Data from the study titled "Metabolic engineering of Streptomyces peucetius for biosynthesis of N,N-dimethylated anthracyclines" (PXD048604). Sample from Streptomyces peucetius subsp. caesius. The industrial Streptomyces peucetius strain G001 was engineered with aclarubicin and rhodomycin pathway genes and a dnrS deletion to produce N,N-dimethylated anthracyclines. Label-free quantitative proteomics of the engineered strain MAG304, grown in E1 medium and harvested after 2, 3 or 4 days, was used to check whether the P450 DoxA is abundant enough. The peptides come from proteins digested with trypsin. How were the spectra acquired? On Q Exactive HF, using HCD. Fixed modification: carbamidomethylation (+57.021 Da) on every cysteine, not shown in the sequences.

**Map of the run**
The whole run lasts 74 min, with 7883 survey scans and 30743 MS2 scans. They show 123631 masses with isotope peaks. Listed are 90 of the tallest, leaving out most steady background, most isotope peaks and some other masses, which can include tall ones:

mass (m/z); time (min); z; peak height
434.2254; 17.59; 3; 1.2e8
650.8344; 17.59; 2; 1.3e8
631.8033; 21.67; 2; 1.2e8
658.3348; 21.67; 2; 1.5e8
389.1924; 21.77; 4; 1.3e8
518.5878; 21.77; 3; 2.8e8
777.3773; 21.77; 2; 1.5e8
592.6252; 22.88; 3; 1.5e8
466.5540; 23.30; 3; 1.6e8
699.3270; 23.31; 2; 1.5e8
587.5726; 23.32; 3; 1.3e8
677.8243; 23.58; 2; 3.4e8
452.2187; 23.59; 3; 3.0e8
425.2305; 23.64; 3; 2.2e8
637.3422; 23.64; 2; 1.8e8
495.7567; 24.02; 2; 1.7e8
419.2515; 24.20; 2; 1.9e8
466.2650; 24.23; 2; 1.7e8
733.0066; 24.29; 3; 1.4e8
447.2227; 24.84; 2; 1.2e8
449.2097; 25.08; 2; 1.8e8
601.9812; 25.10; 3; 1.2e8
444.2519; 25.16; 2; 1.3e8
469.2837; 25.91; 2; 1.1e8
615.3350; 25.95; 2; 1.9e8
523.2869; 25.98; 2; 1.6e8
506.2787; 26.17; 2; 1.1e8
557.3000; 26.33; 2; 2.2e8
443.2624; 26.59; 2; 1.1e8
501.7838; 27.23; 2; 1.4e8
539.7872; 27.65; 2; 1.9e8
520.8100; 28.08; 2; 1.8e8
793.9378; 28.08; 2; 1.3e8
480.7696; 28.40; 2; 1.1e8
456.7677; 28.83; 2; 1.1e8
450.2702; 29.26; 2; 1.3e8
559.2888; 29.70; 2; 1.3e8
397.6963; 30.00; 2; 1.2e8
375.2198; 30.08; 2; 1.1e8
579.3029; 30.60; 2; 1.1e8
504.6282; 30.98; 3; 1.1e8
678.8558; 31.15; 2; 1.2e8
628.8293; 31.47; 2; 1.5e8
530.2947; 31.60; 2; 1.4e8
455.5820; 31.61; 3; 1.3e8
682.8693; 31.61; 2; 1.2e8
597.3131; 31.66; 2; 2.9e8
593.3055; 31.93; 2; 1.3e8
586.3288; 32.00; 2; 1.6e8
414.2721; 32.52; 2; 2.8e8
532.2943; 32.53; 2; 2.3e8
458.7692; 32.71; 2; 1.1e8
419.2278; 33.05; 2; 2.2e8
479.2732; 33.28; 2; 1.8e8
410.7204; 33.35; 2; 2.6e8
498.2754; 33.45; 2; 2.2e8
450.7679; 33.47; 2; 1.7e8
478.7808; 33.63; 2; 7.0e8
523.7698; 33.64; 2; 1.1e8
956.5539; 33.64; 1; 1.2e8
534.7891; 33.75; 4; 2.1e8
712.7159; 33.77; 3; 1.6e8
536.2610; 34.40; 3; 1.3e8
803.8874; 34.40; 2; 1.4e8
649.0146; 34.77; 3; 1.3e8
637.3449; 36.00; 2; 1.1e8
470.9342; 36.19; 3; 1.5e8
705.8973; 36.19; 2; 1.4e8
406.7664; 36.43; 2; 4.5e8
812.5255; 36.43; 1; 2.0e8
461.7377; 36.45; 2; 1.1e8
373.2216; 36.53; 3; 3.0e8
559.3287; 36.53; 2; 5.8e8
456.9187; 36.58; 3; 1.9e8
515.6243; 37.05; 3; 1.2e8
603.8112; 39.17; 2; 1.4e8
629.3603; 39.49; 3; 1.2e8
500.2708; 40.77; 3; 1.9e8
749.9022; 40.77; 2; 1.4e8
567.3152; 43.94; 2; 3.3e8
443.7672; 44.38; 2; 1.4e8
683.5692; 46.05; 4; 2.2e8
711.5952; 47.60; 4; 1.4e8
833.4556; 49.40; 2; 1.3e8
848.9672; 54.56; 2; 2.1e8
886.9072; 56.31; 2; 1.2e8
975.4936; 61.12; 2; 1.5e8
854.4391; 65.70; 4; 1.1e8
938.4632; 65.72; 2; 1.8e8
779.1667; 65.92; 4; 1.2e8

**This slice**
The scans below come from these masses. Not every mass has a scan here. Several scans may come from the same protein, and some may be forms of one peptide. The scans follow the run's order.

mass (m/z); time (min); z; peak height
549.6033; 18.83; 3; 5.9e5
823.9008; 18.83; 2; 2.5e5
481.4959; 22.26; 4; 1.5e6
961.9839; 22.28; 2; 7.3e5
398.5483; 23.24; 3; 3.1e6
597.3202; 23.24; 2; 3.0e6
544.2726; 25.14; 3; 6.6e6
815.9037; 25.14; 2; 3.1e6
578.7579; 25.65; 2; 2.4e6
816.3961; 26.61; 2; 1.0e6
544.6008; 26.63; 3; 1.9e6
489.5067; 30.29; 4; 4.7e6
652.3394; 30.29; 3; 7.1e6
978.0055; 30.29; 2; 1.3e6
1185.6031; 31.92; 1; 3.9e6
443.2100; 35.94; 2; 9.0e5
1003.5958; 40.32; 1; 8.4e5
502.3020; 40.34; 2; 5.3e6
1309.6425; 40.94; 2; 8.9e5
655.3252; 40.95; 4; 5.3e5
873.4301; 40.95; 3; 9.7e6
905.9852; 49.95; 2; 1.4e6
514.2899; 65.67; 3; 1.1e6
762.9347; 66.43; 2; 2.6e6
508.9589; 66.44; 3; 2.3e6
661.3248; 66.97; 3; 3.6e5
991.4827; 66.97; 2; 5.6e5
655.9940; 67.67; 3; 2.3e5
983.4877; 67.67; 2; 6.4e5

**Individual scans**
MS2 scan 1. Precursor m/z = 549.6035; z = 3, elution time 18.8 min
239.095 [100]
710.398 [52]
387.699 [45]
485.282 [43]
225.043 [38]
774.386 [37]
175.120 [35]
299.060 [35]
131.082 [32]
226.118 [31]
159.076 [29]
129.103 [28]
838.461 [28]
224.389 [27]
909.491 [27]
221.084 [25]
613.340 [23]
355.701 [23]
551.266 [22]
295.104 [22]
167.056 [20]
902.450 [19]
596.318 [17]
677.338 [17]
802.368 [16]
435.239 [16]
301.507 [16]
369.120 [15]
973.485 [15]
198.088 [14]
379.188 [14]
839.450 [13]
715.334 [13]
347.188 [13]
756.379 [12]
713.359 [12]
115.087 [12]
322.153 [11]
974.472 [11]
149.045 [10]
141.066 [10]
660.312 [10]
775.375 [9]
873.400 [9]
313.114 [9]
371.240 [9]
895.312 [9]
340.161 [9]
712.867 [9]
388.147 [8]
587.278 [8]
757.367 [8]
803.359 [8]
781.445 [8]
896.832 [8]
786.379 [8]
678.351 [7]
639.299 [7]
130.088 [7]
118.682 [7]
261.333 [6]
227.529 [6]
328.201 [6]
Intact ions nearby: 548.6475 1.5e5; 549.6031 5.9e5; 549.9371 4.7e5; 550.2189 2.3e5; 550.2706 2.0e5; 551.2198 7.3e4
Peptide call: ASGTNDKAGAPQNLM(+15.99)R [high, 99%]
Source protein: L-glutamate gamma-semialdehyde dehydrogenase (pruA, A0ABY6IC57)
Labelled peaks:
710.398 → y6-64
387.699 → y6(2+)
485.282 → y4-64
774.386 → y6
175.120 → y1
131.082 → a2
226.118 → internal GAP
159.076 → b2
909.491 → y9-64
613.340 → y5-64
355.701 → y6-64(2+)
902.450 → y8
677.338 → y5
802.368 → b9
435.239 → y3
973.485 → y9
198.088 → b3-18
379.188 → y6-17(2+)
322.153 → y2
141.066 → b2-18
660.312 → y5-17
873.400 → b10
371.240 → y3-64
340.161 → internal PQN
388.147 → internal GTND
757.367 → y6-17

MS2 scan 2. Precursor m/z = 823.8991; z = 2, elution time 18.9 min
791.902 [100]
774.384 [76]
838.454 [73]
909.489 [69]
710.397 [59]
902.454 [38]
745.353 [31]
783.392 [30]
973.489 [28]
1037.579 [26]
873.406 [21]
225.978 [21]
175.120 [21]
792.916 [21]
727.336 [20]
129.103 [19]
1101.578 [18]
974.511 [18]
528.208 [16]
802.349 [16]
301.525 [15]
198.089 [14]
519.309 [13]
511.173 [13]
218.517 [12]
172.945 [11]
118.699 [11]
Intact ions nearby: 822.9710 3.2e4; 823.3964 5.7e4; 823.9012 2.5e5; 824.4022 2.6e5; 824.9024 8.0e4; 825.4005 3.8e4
Same neutral mass as scan 1, in a different charge state and at about the same time. The peaks in common include scan 1's b10, y1, y6, y8 and y9.
Peptide call: ASGTNDKAGAPQNLM(+15.99)R [fairly high, 90%]
Source protein: L-glutamate gamma-semialdehyde dehydrogenase (pruA, A0ABY6IC57)
Labelled peaks:
791.902 → precursor-64(2+)
774.384 → y6
838.454 → y8-64
909.489 → y9-64
710.397 → y6-64
902.454 → y8
745.353 → b8
973.489 → y9
1037.579 → y10-64
873.406 → b10
175.120 → y1
727.336 → b8-18
1101.578 → y10
528.208 → b6-18
198.089 → b3-18

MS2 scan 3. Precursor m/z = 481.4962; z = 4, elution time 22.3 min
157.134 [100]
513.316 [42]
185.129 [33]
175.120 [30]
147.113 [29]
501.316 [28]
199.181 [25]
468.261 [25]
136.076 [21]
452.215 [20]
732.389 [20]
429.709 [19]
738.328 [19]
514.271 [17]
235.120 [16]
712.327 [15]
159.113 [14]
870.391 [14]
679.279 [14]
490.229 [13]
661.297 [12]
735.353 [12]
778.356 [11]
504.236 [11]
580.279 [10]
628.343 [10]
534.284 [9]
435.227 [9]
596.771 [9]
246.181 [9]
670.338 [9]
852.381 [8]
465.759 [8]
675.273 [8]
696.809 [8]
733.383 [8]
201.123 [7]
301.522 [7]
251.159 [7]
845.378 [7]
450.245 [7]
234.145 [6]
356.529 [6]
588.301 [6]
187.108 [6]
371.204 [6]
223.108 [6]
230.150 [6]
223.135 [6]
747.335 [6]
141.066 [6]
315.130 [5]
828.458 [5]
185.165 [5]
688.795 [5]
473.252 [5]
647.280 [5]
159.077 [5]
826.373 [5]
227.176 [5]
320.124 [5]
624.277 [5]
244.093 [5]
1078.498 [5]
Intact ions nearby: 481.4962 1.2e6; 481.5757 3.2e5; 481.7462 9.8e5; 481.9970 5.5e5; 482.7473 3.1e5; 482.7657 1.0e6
Peptide call: AIVEDRPDGTHANEATVK [fairly high, 90%]
Source protein: Citramalate synthase (cimA, A0ABY6IC80)
Labelled peaks:
157.134 → a2
185.129 → b2
147.113 → y1
732.389 → y7
580.279 → y16(3+)
435.227 → y8(2+)
246.181 → y2
201.123 → y4-17(2+)
315.130 → internal ANE

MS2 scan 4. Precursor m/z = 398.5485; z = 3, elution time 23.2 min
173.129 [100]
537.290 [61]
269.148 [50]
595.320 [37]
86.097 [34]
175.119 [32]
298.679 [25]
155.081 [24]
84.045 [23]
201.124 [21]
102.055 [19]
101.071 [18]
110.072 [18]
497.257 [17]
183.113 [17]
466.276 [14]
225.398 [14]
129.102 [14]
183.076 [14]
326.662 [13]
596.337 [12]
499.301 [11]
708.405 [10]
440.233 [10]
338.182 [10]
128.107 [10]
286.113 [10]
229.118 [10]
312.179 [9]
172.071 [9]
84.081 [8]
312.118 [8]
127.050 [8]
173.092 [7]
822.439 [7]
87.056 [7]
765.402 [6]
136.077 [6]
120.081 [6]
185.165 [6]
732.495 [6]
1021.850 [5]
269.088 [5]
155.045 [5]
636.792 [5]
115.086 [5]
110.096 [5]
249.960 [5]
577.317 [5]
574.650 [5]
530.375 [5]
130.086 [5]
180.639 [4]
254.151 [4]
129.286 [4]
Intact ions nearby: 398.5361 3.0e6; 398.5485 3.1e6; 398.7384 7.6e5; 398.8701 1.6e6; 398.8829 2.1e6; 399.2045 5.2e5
Peptide call: TVGNNIEKYR [high, 99%]
Source protein: L-glutamate gamma-semialdehyde dehydrogenase (pruA, A0ABY6IC57)
Labelled peaks:
173.129 → a2
595.320 → y4
86.097 → Imm-L/I
175.119 → y1
84.045 → Imm-E-18
201.124 → b2
102.055 → Imm-E
497.257 → y8(2+)
183.113 → b2-18
466.276 → y3
708.405 → y5
338.182 → y2
286.113 → internal GNN
84.081 → Imm-K-17
822.439 → y6
87.056 → Imm-N
136.077 → Imm-Y
577.317 → y4-18

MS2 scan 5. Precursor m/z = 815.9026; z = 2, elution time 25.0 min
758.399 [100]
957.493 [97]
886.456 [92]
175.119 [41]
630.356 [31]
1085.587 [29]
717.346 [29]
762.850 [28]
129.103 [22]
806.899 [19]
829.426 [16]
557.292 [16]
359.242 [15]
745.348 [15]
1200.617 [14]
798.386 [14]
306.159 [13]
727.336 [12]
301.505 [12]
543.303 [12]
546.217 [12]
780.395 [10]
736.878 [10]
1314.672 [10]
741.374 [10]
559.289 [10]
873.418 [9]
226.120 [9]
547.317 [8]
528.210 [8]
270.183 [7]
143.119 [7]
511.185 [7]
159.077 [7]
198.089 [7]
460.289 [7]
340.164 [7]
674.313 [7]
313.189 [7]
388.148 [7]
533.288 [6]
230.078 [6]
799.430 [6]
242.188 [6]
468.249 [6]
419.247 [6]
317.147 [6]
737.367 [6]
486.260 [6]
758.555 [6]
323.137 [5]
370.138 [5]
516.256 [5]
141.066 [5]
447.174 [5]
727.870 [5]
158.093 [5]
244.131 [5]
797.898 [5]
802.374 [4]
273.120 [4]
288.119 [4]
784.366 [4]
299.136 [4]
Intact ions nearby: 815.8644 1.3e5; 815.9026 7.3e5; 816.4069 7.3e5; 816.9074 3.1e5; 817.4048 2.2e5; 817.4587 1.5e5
Against scan 2, this peptide measures about 15.99 Da lighter. The peaks in common include that scan's b8, b10 and y1. Moved by the same mass: scan 2's y6 to 758.399, y8 to 886.456, y9 to 957.493, y10 to 1085.587.
Peptide call: ASGTNDKAGAPQNLMR [high, 99%]
Source protein: L-glutamate gamma-semialdehyde dehydrogenase (pruA, A0ABY6IC57)
Labelled peaks:
758.399 → y6
957.493 → y9
886.456 → y8
175.119 → y1
1085.587 → y10
806.899 → precursor-18(2+)
829.426 → y7
745.348 → b8
1200.617 → y11
306.159 → y2
727.336 → b8-18
543.303 → y10(2+)
546.217 → b6
780.395 → y15(2+)
736.878 → y14(2+)
1314.672 → y12
741.374 → y6-17
873.418 → b10
226.120 → internal PQ
528.210 → b6-18
159.077 → b2
198.089 → b3-18
340.164 → internal PQN
674.313 → b7
388.148 → internal GTND
533.288 → y4
230.078 → internal ND
419.247 → y3
317.147 → b4
516.256 → y4-17
141.066 → b2-18
727.870 → y14-18(2+)
158.093 → y1-17
244.131 → internal DK
802.374 → b9
273.120 → internal GTN
784.366 → b9-18
299.136 → b4-18

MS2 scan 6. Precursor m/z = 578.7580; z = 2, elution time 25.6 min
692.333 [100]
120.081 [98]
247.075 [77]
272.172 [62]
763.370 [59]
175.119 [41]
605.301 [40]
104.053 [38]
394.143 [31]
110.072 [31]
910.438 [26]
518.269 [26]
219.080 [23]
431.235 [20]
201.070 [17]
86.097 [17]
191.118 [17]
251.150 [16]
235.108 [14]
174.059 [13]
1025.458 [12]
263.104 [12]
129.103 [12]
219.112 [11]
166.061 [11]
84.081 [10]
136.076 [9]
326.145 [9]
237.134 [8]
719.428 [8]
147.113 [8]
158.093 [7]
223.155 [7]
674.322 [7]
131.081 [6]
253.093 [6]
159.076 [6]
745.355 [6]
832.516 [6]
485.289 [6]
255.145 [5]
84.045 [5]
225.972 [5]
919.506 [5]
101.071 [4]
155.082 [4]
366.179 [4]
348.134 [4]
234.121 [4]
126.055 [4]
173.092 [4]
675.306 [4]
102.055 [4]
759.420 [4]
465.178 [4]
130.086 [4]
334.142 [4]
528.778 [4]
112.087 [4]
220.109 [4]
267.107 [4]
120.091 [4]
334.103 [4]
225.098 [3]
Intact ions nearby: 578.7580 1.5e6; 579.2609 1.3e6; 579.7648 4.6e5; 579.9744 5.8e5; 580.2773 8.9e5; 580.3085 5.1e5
Peptide call: MDFASSSGGAAR [high, 99%]
Source protein: ATP/GTP-binding protein (OGH68_26210, A0ABY6ICA2)
Labelled peaks:
692.333 → y8
120.081 → Imm-F
247.075 → b2
763.370 → y9
175.119 → y1
605.301 → y7
104.053 → Imm-M
394.143 → b3
910.438 → y10
518.269 → y6
219.080 → a2
431.235 → y5
191.118 → internal FA-28
235.108 → internal DF-28
1025.458 → y11
263.104 → internal DF
219.112 → internal FA
158.093 → y1-17
674.322 → y8-18
131.081 → internal AS-28
159.076 → internal AS
745.355 → y9-18
675.306 → y8-17
465.178 → b4
334.142 → internal DFA
112.087 → Imm-R-17

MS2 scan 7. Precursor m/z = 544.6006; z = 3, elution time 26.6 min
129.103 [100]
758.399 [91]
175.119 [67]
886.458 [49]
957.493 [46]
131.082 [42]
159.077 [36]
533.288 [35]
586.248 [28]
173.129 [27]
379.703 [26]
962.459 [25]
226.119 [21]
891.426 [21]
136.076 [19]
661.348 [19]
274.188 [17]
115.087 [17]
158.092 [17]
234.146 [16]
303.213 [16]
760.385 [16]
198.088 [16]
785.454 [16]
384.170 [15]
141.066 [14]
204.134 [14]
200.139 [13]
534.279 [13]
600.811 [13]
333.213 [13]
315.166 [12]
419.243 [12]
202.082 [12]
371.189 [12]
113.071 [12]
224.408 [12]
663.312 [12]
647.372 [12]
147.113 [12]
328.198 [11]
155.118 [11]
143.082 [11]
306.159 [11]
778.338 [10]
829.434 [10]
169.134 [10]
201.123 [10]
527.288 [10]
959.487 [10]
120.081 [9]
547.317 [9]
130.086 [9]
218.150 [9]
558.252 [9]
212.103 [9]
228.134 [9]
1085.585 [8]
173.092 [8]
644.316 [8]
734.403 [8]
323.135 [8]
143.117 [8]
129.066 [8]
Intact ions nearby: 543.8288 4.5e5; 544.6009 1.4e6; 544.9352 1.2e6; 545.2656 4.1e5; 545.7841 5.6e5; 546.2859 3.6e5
Compared with scan 5, the neutral mass is about 0.99 Da heavier. The peaks in common include scan 5's y2, y3, y4, y6, y7, y8, y9 and y10.
Peptide call: ASGTN(+0.98)DKAGAPQNLMR [fairly high, 95%]
Source protein: L-glutamate gamma-semialdehyde dehydrogenase (pruA, A0ABY6IC57)
Labelled peaks:
758.399 → y6
175.119 → y1
886.458 → y8
957.493 → y9
131.082 → a2
159.077 → b2
533.288 → y4
379.703 → y6(2+)
226.119 → internal PQ
661.348 → y5
158.092 → y1-17
198.088 → b3-18
141.066 → b2-18
200.139 → internal KA
600.811 → y11(2+)
315.166 → internal DKA
419.243 → y3
371.189 → y6-17(2+)
328.198 → internal KAGA
306.159 → y2
829.434 → y7
228.134 → internal NL
1085.585 → y10
644.316 → y5-17
129.066 → internal AG

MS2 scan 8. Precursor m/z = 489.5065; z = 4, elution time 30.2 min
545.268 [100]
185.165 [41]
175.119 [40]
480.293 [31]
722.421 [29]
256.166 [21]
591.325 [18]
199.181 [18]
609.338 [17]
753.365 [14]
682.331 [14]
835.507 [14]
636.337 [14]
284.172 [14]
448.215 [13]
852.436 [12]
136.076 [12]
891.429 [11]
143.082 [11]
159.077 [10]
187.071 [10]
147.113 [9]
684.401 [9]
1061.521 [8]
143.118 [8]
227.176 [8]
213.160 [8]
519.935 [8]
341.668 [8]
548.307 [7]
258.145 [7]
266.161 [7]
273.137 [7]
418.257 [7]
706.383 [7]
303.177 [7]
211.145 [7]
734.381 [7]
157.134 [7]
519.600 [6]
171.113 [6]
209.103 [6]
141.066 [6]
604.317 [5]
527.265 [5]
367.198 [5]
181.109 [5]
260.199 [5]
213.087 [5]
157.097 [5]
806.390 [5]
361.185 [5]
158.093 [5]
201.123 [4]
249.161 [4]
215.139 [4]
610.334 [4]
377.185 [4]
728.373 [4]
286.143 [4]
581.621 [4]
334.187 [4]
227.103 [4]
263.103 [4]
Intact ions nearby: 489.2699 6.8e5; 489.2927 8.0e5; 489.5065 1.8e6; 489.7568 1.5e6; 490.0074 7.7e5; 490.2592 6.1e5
Peptide call: IVGETGGKDFVVAHPSADR [high, 99%]
Source protein: L-glutamate gamma-semialdehyde dehydrogenase (pruA, A0ABY6IC57)
Labelled peaks:
545.268 → y5
185.165 → a2
175.119 → y1
753.365 → y7
682.331 → y6
448.215 → y4
852.436 → y8
159.077 → internal TG
187.071 → internal GE
143.118 → internal VA-28
213.160 → b2
519.935 → y15(3+) isotope
341.668 → y6(2+)
273.137 → y5(2+)
519.600 → y15(3+)
171.113 → internal VA
209.103 → internal AH
141.066 → internal TG-18
181.109 → internal AH-28
157.097 → internal VG
361.185 → y3
158.093 → y1-17
377.185 → y7(2+)
728.373 → y14(2+)
286.143 → internal VGE
581.621 → y17(3+)
263.103 → internal DF

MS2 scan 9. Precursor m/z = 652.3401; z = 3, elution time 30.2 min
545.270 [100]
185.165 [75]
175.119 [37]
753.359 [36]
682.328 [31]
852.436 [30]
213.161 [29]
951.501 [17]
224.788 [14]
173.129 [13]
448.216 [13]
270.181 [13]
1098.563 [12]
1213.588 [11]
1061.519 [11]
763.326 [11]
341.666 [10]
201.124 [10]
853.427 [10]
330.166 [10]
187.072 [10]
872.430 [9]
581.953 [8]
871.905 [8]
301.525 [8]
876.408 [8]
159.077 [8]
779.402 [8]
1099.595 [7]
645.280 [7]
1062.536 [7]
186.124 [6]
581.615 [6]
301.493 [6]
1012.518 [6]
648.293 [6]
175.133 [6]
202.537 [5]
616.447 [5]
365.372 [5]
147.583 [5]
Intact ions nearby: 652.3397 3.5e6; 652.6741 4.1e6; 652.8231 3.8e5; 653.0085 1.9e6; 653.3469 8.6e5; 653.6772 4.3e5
The same neutral mass as scan 8, in a different charge state and at about the same time. Recurring here: that scan's y1, y4, y5, y6, y6(2+), y7, y8 and y17(3+).
Peptide call: IVGETGGKDFVVAHPSADR [high, 99%]
Source protein: L-glutamate gamma-semialdehyde dehydrogenase (pruA, A0ABY6IC57)
Labelled peaks:
545.270 → y5
185.165 → a2
175.119 → y1
753.359 → y7
682.328 → y6
852.436 → y8
213.161 → b2
951.501 → y9
448.216 → y4
270.181 → b3
1098.563 → y10
1213.588 → y11
341.666 → y6(2+)
187.072 → internal GE
581.953 → y17(3+) isotope
159.077 → internal TG
186.124 → internal GK
581.615 → y17(3+)

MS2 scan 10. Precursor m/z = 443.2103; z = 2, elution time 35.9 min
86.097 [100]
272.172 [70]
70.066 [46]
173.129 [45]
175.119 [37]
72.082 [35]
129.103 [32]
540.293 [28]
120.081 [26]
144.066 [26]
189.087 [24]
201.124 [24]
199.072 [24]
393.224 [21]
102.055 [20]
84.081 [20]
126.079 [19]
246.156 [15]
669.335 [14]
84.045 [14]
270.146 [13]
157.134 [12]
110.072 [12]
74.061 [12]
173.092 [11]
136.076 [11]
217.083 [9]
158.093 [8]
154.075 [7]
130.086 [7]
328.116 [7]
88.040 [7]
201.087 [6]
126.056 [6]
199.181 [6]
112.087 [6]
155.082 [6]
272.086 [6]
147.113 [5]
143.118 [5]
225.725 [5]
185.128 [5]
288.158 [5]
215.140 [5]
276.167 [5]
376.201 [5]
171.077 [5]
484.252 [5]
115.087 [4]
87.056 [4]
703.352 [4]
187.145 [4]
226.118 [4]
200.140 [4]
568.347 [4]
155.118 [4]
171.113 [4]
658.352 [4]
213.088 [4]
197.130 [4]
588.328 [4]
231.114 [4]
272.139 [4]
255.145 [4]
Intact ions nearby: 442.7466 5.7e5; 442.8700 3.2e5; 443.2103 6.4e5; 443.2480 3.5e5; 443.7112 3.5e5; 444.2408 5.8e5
Peptide call: DTEFFAR [high, 99%]
Source protein: Citramalate synthase (cimA, A0ABY6IC80)
Labelled peaks:
175.119 → y1
540.293 → y4
120.081 → Imm-F
189.087 → a2
199.072 → b2-18
393.224 → y3
102.055 → Imm-E
246.156 → y2
669.335 → y5
84.045 → Imm-E-18
74.061 → Imm-T
217.083 → b2
158.093 → y1-17
328.116 → b3-18
88.040 → a1
112.087 → Imm-R-17
376.201 → y3-17

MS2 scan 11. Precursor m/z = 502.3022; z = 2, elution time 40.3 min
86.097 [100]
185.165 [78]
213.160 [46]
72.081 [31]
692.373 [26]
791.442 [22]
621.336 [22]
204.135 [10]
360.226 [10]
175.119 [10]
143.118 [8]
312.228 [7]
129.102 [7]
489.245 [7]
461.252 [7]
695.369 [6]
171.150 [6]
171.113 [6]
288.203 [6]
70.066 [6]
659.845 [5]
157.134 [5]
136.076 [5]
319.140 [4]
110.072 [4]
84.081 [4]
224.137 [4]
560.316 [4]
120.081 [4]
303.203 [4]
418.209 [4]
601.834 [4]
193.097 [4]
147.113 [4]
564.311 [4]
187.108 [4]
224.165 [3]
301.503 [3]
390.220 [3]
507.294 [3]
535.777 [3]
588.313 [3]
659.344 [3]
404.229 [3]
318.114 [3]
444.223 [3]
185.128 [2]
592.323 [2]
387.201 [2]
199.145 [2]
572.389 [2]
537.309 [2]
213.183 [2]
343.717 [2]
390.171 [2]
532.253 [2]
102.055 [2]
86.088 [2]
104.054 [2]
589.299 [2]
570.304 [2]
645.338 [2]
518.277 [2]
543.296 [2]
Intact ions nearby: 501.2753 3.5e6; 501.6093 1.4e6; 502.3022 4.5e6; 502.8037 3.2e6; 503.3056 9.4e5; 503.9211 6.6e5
Peptide call: VLVAGGFGVGK [fairly high, 85%]
Labelled peaks:
86.097 → Imm-L/I
185.165 → a2
213.160 → b2
72.081 → Imm-V
692.373 → y8
791.442 → y9
621.336 → y7
204.135 → y2
360.226 → y4
143.118 → internal VA-28
312.228 → b3
129.102 → y1-18
171.113 → internal VA
319.140 → internal GGFG
84.081 → Imm-K-17
120.081 → Imm-F
303.203 → y3
147.113 → y1
564.311 → y6
187.108 → y2-17
507.294 → y5

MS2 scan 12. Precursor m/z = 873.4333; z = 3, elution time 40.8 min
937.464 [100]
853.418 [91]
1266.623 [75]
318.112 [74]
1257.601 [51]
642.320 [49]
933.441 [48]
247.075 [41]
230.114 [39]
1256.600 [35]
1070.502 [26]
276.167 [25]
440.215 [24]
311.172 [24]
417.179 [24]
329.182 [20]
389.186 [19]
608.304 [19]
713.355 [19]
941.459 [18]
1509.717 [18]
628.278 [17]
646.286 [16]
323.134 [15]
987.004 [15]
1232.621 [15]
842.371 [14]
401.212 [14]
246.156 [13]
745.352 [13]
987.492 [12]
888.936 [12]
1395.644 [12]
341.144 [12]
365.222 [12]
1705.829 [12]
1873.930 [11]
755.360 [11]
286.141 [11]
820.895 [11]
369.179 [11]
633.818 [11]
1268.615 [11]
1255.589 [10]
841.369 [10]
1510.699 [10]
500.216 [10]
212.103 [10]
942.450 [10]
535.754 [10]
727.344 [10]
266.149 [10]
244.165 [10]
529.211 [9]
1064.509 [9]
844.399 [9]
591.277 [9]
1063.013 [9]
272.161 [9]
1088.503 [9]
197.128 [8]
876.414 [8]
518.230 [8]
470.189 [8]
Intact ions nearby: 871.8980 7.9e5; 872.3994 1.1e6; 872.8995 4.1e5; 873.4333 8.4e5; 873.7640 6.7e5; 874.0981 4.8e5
Peptide call: MDAVTQVPAPVNEPVHGYAPGSPER [high, 99%]
Source protein: L-glutamate gamma-semialdehyde dehydrogenase (pruA, A0ABY6IC57)
Labelled peaks:
937.464 → y18(2+)
853.418 → y16(2+)
1266.623 → y12
318.112 → b3
642.320 → y6
933.441 → y9
247.075 → b2
230.114 → internal TQ
1070.502 → y10
440.215 → internal PVNE
311.172 → internal PVN
417.179 → b4
329.182 → internal VTQ
389.186 → a4
608.304 → internal PAPVNE
713.355 → y7
1509.717 → y14
628.278 → b6-18
646.286 → b6
323.134 → internal NEP-18
987.004 → y19(2+)
401.212 → y3
745.352 → b7
888.936 → y17(2+)
341.144 → internal NEP
1705.829 → y16
1873.930 → y18
755.360 → y14(2+)
286.141 → internal DAV
633.818 → y12(2+)
500.216 → b5-18
212.103 → internal TQ-18
535.754 → y10(2+)
727.344 → b7-18
266.149 → internal PAP
272.161 → internal AVT
197.128 → internal VP
876.414 → y8
518.230 → b5

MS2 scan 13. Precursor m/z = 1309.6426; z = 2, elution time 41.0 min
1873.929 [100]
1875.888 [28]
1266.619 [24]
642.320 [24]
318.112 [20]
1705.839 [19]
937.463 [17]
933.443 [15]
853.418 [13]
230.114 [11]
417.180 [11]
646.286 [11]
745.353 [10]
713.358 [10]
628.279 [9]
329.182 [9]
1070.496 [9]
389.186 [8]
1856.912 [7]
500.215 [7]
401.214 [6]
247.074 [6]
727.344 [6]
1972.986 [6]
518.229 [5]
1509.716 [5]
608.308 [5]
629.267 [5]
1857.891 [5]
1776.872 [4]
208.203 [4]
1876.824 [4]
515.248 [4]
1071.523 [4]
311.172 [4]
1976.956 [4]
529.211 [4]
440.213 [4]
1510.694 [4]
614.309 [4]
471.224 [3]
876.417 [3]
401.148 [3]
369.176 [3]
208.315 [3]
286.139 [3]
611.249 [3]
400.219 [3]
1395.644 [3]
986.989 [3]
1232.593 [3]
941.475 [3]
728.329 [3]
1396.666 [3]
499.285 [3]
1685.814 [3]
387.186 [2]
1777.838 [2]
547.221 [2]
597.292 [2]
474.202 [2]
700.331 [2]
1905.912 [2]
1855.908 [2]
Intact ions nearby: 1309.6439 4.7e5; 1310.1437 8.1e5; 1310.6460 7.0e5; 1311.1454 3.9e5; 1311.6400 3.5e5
The same neutral mass as scan 12, in a different charge state and at about the same time. The peaks in common include that scan's y10, y12, y14, y16, y16(2+), y18, y18(2+) and y19(2+).
Peptide call: MDAVTQVPAPVNEPVHGYAPGSPER [high, 99%]
Source protein: L-glutamate gamma-semialdehyde dehydrogenase (pruA, A0ABY6IC57)
Labelled peaks:
1873.929 → y18
1266.619 → y12
642.320 → y6
318.112 → b3
1705.839 → y16
937.463 → y18(2+)
933.443 → y9
853.418 → y16(2+)
230.114 → internal TQ
417.180 → b4
646.286 → b6
745.353 → b7
713.358 → y7
628.279 → b6-18
329.182 → internal VTQ
1070.496 → y10
389.186 → a4
1856.912 → y18-17
500.215 → b5-18
401.214 → y3
247.074 → b2
727.344 → b7-18
1972.986 → y19
518.229 → b5
1509.716 → y14
608.308 → internal PAPVNE
629.267 → b6-17
1776.872 → y17
311.172 → internal PVN
1976.956 → b19
440.213 → internal PVNE
471.224 → y4-17
876.417 → y8
286.139 → internal DAV
400.219 → internal AVTQ
986.989 → y19(2+)
728.329 → b7-17
1685.814 → b16
387.186 → internal DAVT
1905.912 → b18
1855.908 → y18-18

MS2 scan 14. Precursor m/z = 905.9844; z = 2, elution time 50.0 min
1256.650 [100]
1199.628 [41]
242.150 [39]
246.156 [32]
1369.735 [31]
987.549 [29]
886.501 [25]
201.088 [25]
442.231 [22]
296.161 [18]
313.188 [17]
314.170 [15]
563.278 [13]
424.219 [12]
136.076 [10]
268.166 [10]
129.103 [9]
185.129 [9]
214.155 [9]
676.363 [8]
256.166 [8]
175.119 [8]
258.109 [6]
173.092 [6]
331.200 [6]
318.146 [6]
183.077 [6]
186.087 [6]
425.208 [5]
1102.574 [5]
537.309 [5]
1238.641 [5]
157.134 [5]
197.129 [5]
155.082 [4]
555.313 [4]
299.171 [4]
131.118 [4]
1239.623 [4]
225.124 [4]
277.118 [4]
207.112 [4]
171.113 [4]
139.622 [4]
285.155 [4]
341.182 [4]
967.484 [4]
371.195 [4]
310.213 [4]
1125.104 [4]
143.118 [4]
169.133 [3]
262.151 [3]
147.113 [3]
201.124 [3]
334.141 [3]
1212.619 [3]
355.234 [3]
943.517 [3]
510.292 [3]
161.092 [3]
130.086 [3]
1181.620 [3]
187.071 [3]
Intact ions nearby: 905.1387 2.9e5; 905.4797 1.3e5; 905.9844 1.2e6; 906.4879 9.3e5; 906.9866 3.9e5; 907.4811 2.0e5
Peptide call: EALQIGPDTPIITTDAR [high, 99%]
Source protein: ATP/GTP-binding protein (OGH68_26210, A0ABY6ICA2)
Labelled peaks:
1256.650 → y12
1199.628 → y11
242.150 → internal LQ
246.156 → y2
1369.735 → y13
987.549 → y9
886.501 → y8
201.088 → b2
442.231 → b4
296.161 → b3-18
313.188 → internal ALQ
314.170 → b3
563.278 → y5
424.219 → b4-18
268.166 → internal IGP
185.129 → internal AL
214.155 → internal LQ-28
676.363 → y6
175.119 → y1
173.092 → a2
183.077 → b2-18
425.208 → b4-17
1102.574 → y10
537.309 → b5-18
1238.641 → y12-18
157.134 → internal AL-28
155.082 → internal GP
555.313 → b5
299.171 → internal QIG
1239.623 → y12-17
171.113 → internal IG
143.118 → internal IG-28
355.234 → internal LQI
1181.620 → y11-18
187.071 → internal DA

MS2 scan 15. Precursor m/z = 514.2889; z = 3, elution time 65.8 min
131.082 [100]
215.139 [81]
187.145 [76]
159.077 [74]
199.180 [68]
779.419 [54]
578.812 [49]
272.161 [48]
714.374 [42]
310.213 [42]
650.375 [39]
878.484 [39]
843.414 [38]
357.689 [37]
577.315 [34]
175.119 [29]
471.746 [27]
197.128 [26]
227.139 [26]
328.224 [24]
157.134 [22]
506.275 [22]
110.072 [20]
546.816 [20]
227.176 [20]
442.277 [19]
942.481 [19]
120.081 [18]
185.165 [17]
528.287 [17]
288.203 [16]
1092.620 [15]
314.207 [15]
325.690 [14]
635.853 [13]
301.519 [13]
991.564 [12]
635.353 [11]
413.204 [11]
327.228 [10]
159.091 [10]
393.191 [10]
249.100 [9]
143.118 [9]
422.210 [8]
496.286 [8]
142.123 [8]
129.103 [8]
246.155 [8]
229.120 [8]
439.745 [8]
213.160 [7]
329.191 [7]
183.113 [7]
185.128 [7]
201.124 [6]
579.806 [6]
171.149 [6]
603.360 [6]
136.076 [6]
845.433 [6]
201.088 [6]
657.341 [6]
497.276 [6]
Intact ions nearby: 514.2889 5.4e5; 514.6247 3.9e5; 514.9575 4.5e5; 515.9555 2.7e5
Peptide call: SALITLVEHALM(+15.99)AR [high, 99%]
Source protein: ATP/GTP-binding protein (OGH68_26210, A0ABY6ICA2)
Labelled peaks:
131.082 → a2
215.139 → internal IT
187.145 → internal IT-28
159.077 → b2
199.180 → internal LI-28
779.419 → y7-64
578.812 → y10(2+)
272.161 → b3
714.374 → y6
310.213 → internal LIT-18
650.375 → y6-64
878.484 → y8-64
843.414 → y7
357.689 → y6(2+)
577.315 → y5
175.119 → y1
471.746 → y8(2+)
197.128 → internal IT-18
328.224 → internal LIT
157.134 → internal AL-28
506.275 → y4
110.072 → Imm-H
546.816 → y10-64(2+)
227.176 → internal LI
442.277 → y4-64
942.481 → y8
185.165 → internal LV-28
528.287 → y9(2+)
1092.620 → y10-64
314.207 → internal TLV
325.690 → y6-64(2+)
635.853 → y11(2+) isotope
991.564 → y9-64
635.353 → y11(2+)
413.204 → y7-18(2+)
393.191 → y3
422.210 → y7(2+)
496.286 → y9-64(2+)
246.155 → y2
229.120 → internal VE
439.745 → y8-64(2+)
213.160 → internal LV
329.191 → y3-64
185.128 → internal AL
201.124 → internal VE-28

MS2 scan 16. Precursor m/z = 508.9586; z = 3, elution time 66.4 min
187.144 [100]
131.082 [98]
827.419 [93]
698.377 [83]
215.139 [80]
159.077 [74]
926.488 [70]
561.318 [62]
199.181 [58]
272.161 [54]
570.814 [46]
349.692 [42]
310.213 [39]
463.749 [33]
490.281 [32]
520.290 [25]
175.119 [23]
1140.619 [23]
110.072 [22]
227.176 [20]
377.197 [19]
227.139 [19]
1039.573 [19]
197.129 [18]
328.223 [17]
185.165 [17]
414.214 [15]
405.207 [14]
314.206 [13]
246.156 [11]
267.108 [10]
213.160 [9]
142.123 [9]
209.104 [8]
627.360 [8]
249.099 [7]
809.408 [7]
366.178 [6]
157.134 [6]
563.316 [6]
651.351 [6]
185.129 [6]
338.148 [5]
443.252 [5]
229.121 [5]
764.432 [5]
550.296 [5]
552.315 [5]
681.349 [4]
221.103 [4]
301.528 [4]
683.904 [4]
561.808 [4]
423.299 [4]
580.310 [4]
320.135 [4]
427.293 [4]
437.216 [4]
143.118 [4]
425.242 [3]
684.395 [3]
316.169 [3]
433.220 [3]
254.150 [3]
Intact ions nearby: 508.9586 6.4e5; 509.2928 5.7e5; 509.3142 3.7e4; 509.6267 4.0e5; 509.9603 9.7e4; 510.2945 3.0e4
Compared with scan 15, the neutral mass is about 15.99 Da lighter. Shared peaks include that scan's b2, b3, y1 and y2. Moved by the same mass, divided by the ion's charge: that scan's y3 to 377.197, y4 to 490.281, y5 to 561.318, y6 to 698.377, y6(2+) to 349.692.
Peptide call: SALITLVEHALMAR [high, 99%]
Source protein: ATP/GTP-binding protein (OGH68_26210, A0ABY6ICA2)
Labelled peaks:
187.144 → internal IT-28
131.082 → a2
827.419 → y7
698.377 → y6
215.139 → internal IT
159.077 → b2
926.488 → y8
561.318 → y5
199.181 → internal LI-28
272.161 → b3
570.814 → y10(2+)
349.692 → y6(2+)
310.213 → internal LIT-18
463.749 → y8(2+)
490.281 → y4
520.290 → y9(2+)
175.119 → y1
1140.619 → y10
110.072 → Imm-H
227.176 → internal LI
377.197 → y3
1039.573 → y9
197.129 → internal IT-18
328.223 → internal LIT
185.165 → internal LV-28
414.214 → y7(2+)
405.207 → y7-18(2+)
314.206 → internal TLV
246.156 → y2
267.108 → internal EH
213.160 → internal LV
209.104 → internal HA
627.360 → y11(2+)
249.099 → internal EH-18
809.408 → y7-18
366.178 → internal VEH
157.134 → internal AL-28
185.129 → internal AL
338.148 → internal EHA
443.252 → internal TLVE
229.121 → internal VE
681.349 → y6-17
683.904 → y12(2+)
561.808 → y10-18(2+)
320.135 → internal EHA-18
427.293 → internal ITLV
437.216 → internal VEHA
316.169 → internal ALM
254.150 → b3-18

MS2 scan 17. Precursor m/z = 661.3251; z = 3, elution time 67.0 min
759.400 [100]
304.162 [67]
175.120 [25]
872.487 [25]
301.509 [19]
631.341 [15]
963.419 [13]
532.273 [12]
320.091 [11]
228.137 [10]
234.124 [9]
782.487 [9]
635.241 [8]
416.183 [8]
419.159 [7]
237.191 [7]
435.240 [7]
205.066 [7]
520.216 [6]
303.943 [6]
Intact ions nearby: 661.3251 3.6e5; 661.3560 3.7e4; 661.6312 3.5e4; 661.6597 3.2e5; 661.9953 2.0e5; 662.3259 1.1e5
Peptide call: M(+15.99)GDVTDLTNFIGAVIDER [high, 99%]
Source protein: L-glutamate gamma-semialdehyde dehydrogenase (pruA, A0ABY6IC57)
Labelled peaks:
759.400 → y7
304.162 → y2
175.120 → y1
872.487 → y8
631.341 → y5
963.419 → b9
532.273 → y4
320.091 → b3
228.137 → internal GAV
635.241 → b6
419.159 → b4
205.066 → b2
520.216 → b5

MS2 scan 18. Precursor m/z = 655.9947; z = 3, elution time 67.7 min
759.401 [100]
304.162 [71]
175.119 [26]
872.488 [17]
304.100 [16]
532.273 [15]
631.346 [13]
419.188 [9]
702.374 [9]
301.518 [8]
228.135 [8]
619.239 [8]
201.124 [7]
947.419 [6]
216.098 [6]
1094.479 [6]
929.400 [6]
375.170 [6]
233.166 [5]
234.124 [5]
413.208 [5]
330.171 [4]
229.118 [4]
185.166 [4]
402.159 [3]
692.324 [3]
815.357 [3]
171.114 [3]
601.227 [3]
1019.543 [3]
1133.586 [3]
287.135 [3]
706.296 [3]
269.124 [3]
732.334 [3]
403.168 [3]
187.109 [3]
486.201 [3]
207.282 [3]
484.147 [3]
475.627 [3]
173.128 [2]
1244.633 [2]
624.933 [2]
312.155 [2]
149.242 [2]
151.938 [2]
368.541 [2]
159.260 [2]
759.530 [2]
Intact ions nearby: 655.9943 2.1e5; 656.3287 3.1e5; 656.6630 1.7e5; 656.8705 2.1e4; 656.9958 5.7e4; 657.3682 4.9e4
Against scan 17, the neutral mass is about 15.99 Da lighter. Recurring here: scan 17's y1, y2, y4, y5, y7 and y8. Shifted by that mass: scan 17's b3 to 304.100, b4 to 403.168, b6 to 619.239, b9 to 947.419.
Peptide call: MGDVTDLTNFIGAVIDER [high, 99%]
Source protein: L-glutamate gamma-semialdehyde dehydrogenase (pruA, A0ABY6IC57)
Labelled peaks:
759.401 → y7
304.162 → y2
175.119 → y1
872.488 → y8
304.100 → b3
532.273 → y4
631.346 → y5
419.188 → y3
702.374 → y6
228.135 → internal GAV
619.239 → b6
201.124 → internal VT
947.419 → b9
216.098 → internal TN
1094.479 → b10
929.400 → b9-18
375.170 → a4
229.118 → internal DL
402.159 → y3-17
815.357 → b8-18
171.114 → internal IG
601.227 → b6-18
1019.543 → y9
1133.586 → y10
287.135 → y2-17
732.334 → b7
403.168 → b4
486.201 → b5-18
173.128 → internal VT-28

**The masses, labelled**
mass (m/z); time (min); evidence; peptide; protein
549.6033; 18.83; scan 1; ASGTNDKAGAPQNLM(+15.99)R; pruA
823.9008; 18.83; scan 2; ASGTNDKAGAPQNLM(+15.99)R; pruA
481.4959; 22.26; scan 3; AIVEDRPDGTHANEATVK; cimA
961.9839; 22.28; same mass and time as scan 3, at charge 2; AIVEDRPDGTHANEATVK; cimA
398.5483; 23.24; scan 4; TVGNNIEKYR; pruA
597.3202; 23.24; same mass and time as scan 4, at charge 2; TVGNNIEKYR; pruA
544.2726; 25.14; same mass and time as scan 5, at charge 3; ASGTNDKAGAPQNLMR; pruA
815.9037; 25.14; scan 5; ASGTNDKAGAPQNLMR; pruA
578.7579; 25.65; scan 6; MDFASSSGGAAR; ATP/GTP-binding protein (A0ABY6ICA2)
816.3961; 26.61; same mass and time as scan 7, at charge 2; ASGTN(+0.98)DKAGAPQNLMR; pruA
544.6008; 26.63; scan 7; ASGTN(+0.98)DKAGAPQNLMR; pruA
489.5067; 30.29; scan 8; IVGETGGKDFVVAHPSADR; pruA
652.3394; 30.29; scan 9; IVGETGGKDFVVAHPSADR; pruA
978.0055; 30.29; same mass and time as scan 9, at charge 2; IVGETGGKDFVVAHPSADR; pruA
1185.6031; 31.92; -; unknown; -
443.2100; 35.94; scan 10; DTEFFAR; cimA
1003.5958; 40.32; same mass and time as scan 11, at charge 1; VLVAGGFGVGK; -
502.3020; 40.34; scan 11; VLVAGGFGVGK; -
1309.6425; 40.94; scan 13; MDAVTQVPAPVNEPVHGYAPGSPER; pruA
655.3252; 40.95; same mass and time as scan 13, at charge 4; MDAVTQVPAPVNEPVHGYAPGSPER; pruA
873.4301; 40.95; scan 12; MDAVTQVPAPVNEPVHGYAPGSPER; pruA
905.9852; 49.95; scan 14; EALQIGPDTPIITTDAR; ATP/GTP-binding protein (A0ABY6ICA2)
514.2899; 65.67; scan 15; SALITLVEHALM(+15.99)AR; ATP/GTP-binding protein (A0ABY6ICA2)
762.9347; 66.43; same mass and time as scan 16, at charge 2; SALITLVEHALMAR; ATP/GTP-binding protein (A0ABY6ICA2)
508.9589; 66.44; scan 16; SALITLVEHALMAR; ATP/GTP-binding protein (A0ABY6ICA2)
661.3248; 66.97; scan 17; M(+15.99)GDVTDLTNFIGAVIDER; pruA
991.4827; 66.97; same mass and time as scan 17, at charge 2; M(+15.99)GDVTDLTNFIGAVIDER; pruA
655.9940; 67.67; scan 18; MGDVTDLTNFIGAVIDER; pruA
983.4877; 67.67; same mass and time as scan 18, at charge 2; MGDVTDLTNFIGAVIDER; pruA

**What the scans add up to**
- Scans 1, 2, 4, 5, 7, 8, 9, 12, 13, 17 and 18: 5 peptides of L-glutamate gamma-semialdehyde dehydrogenase (pruA, A0ABY6IC57). These scans cover residues 1-25, 277-286, 291-309, 358-375 and 505-520 of its 543 residues.
- Scans 3 and 10: 2 peptides of Citramalate synthase (cimA, A0ABY6IC80). These scans cover residues 65-71 and 416-433 of its 539 residues.
- Scans 6, 14, 15 and 16: 3 peptides of ATP/GTP-binding protein (OGH68_26210, A0ABY6ICA2). These scans cover residues 1-12, 155-171 and 178-191 of its 193 residues.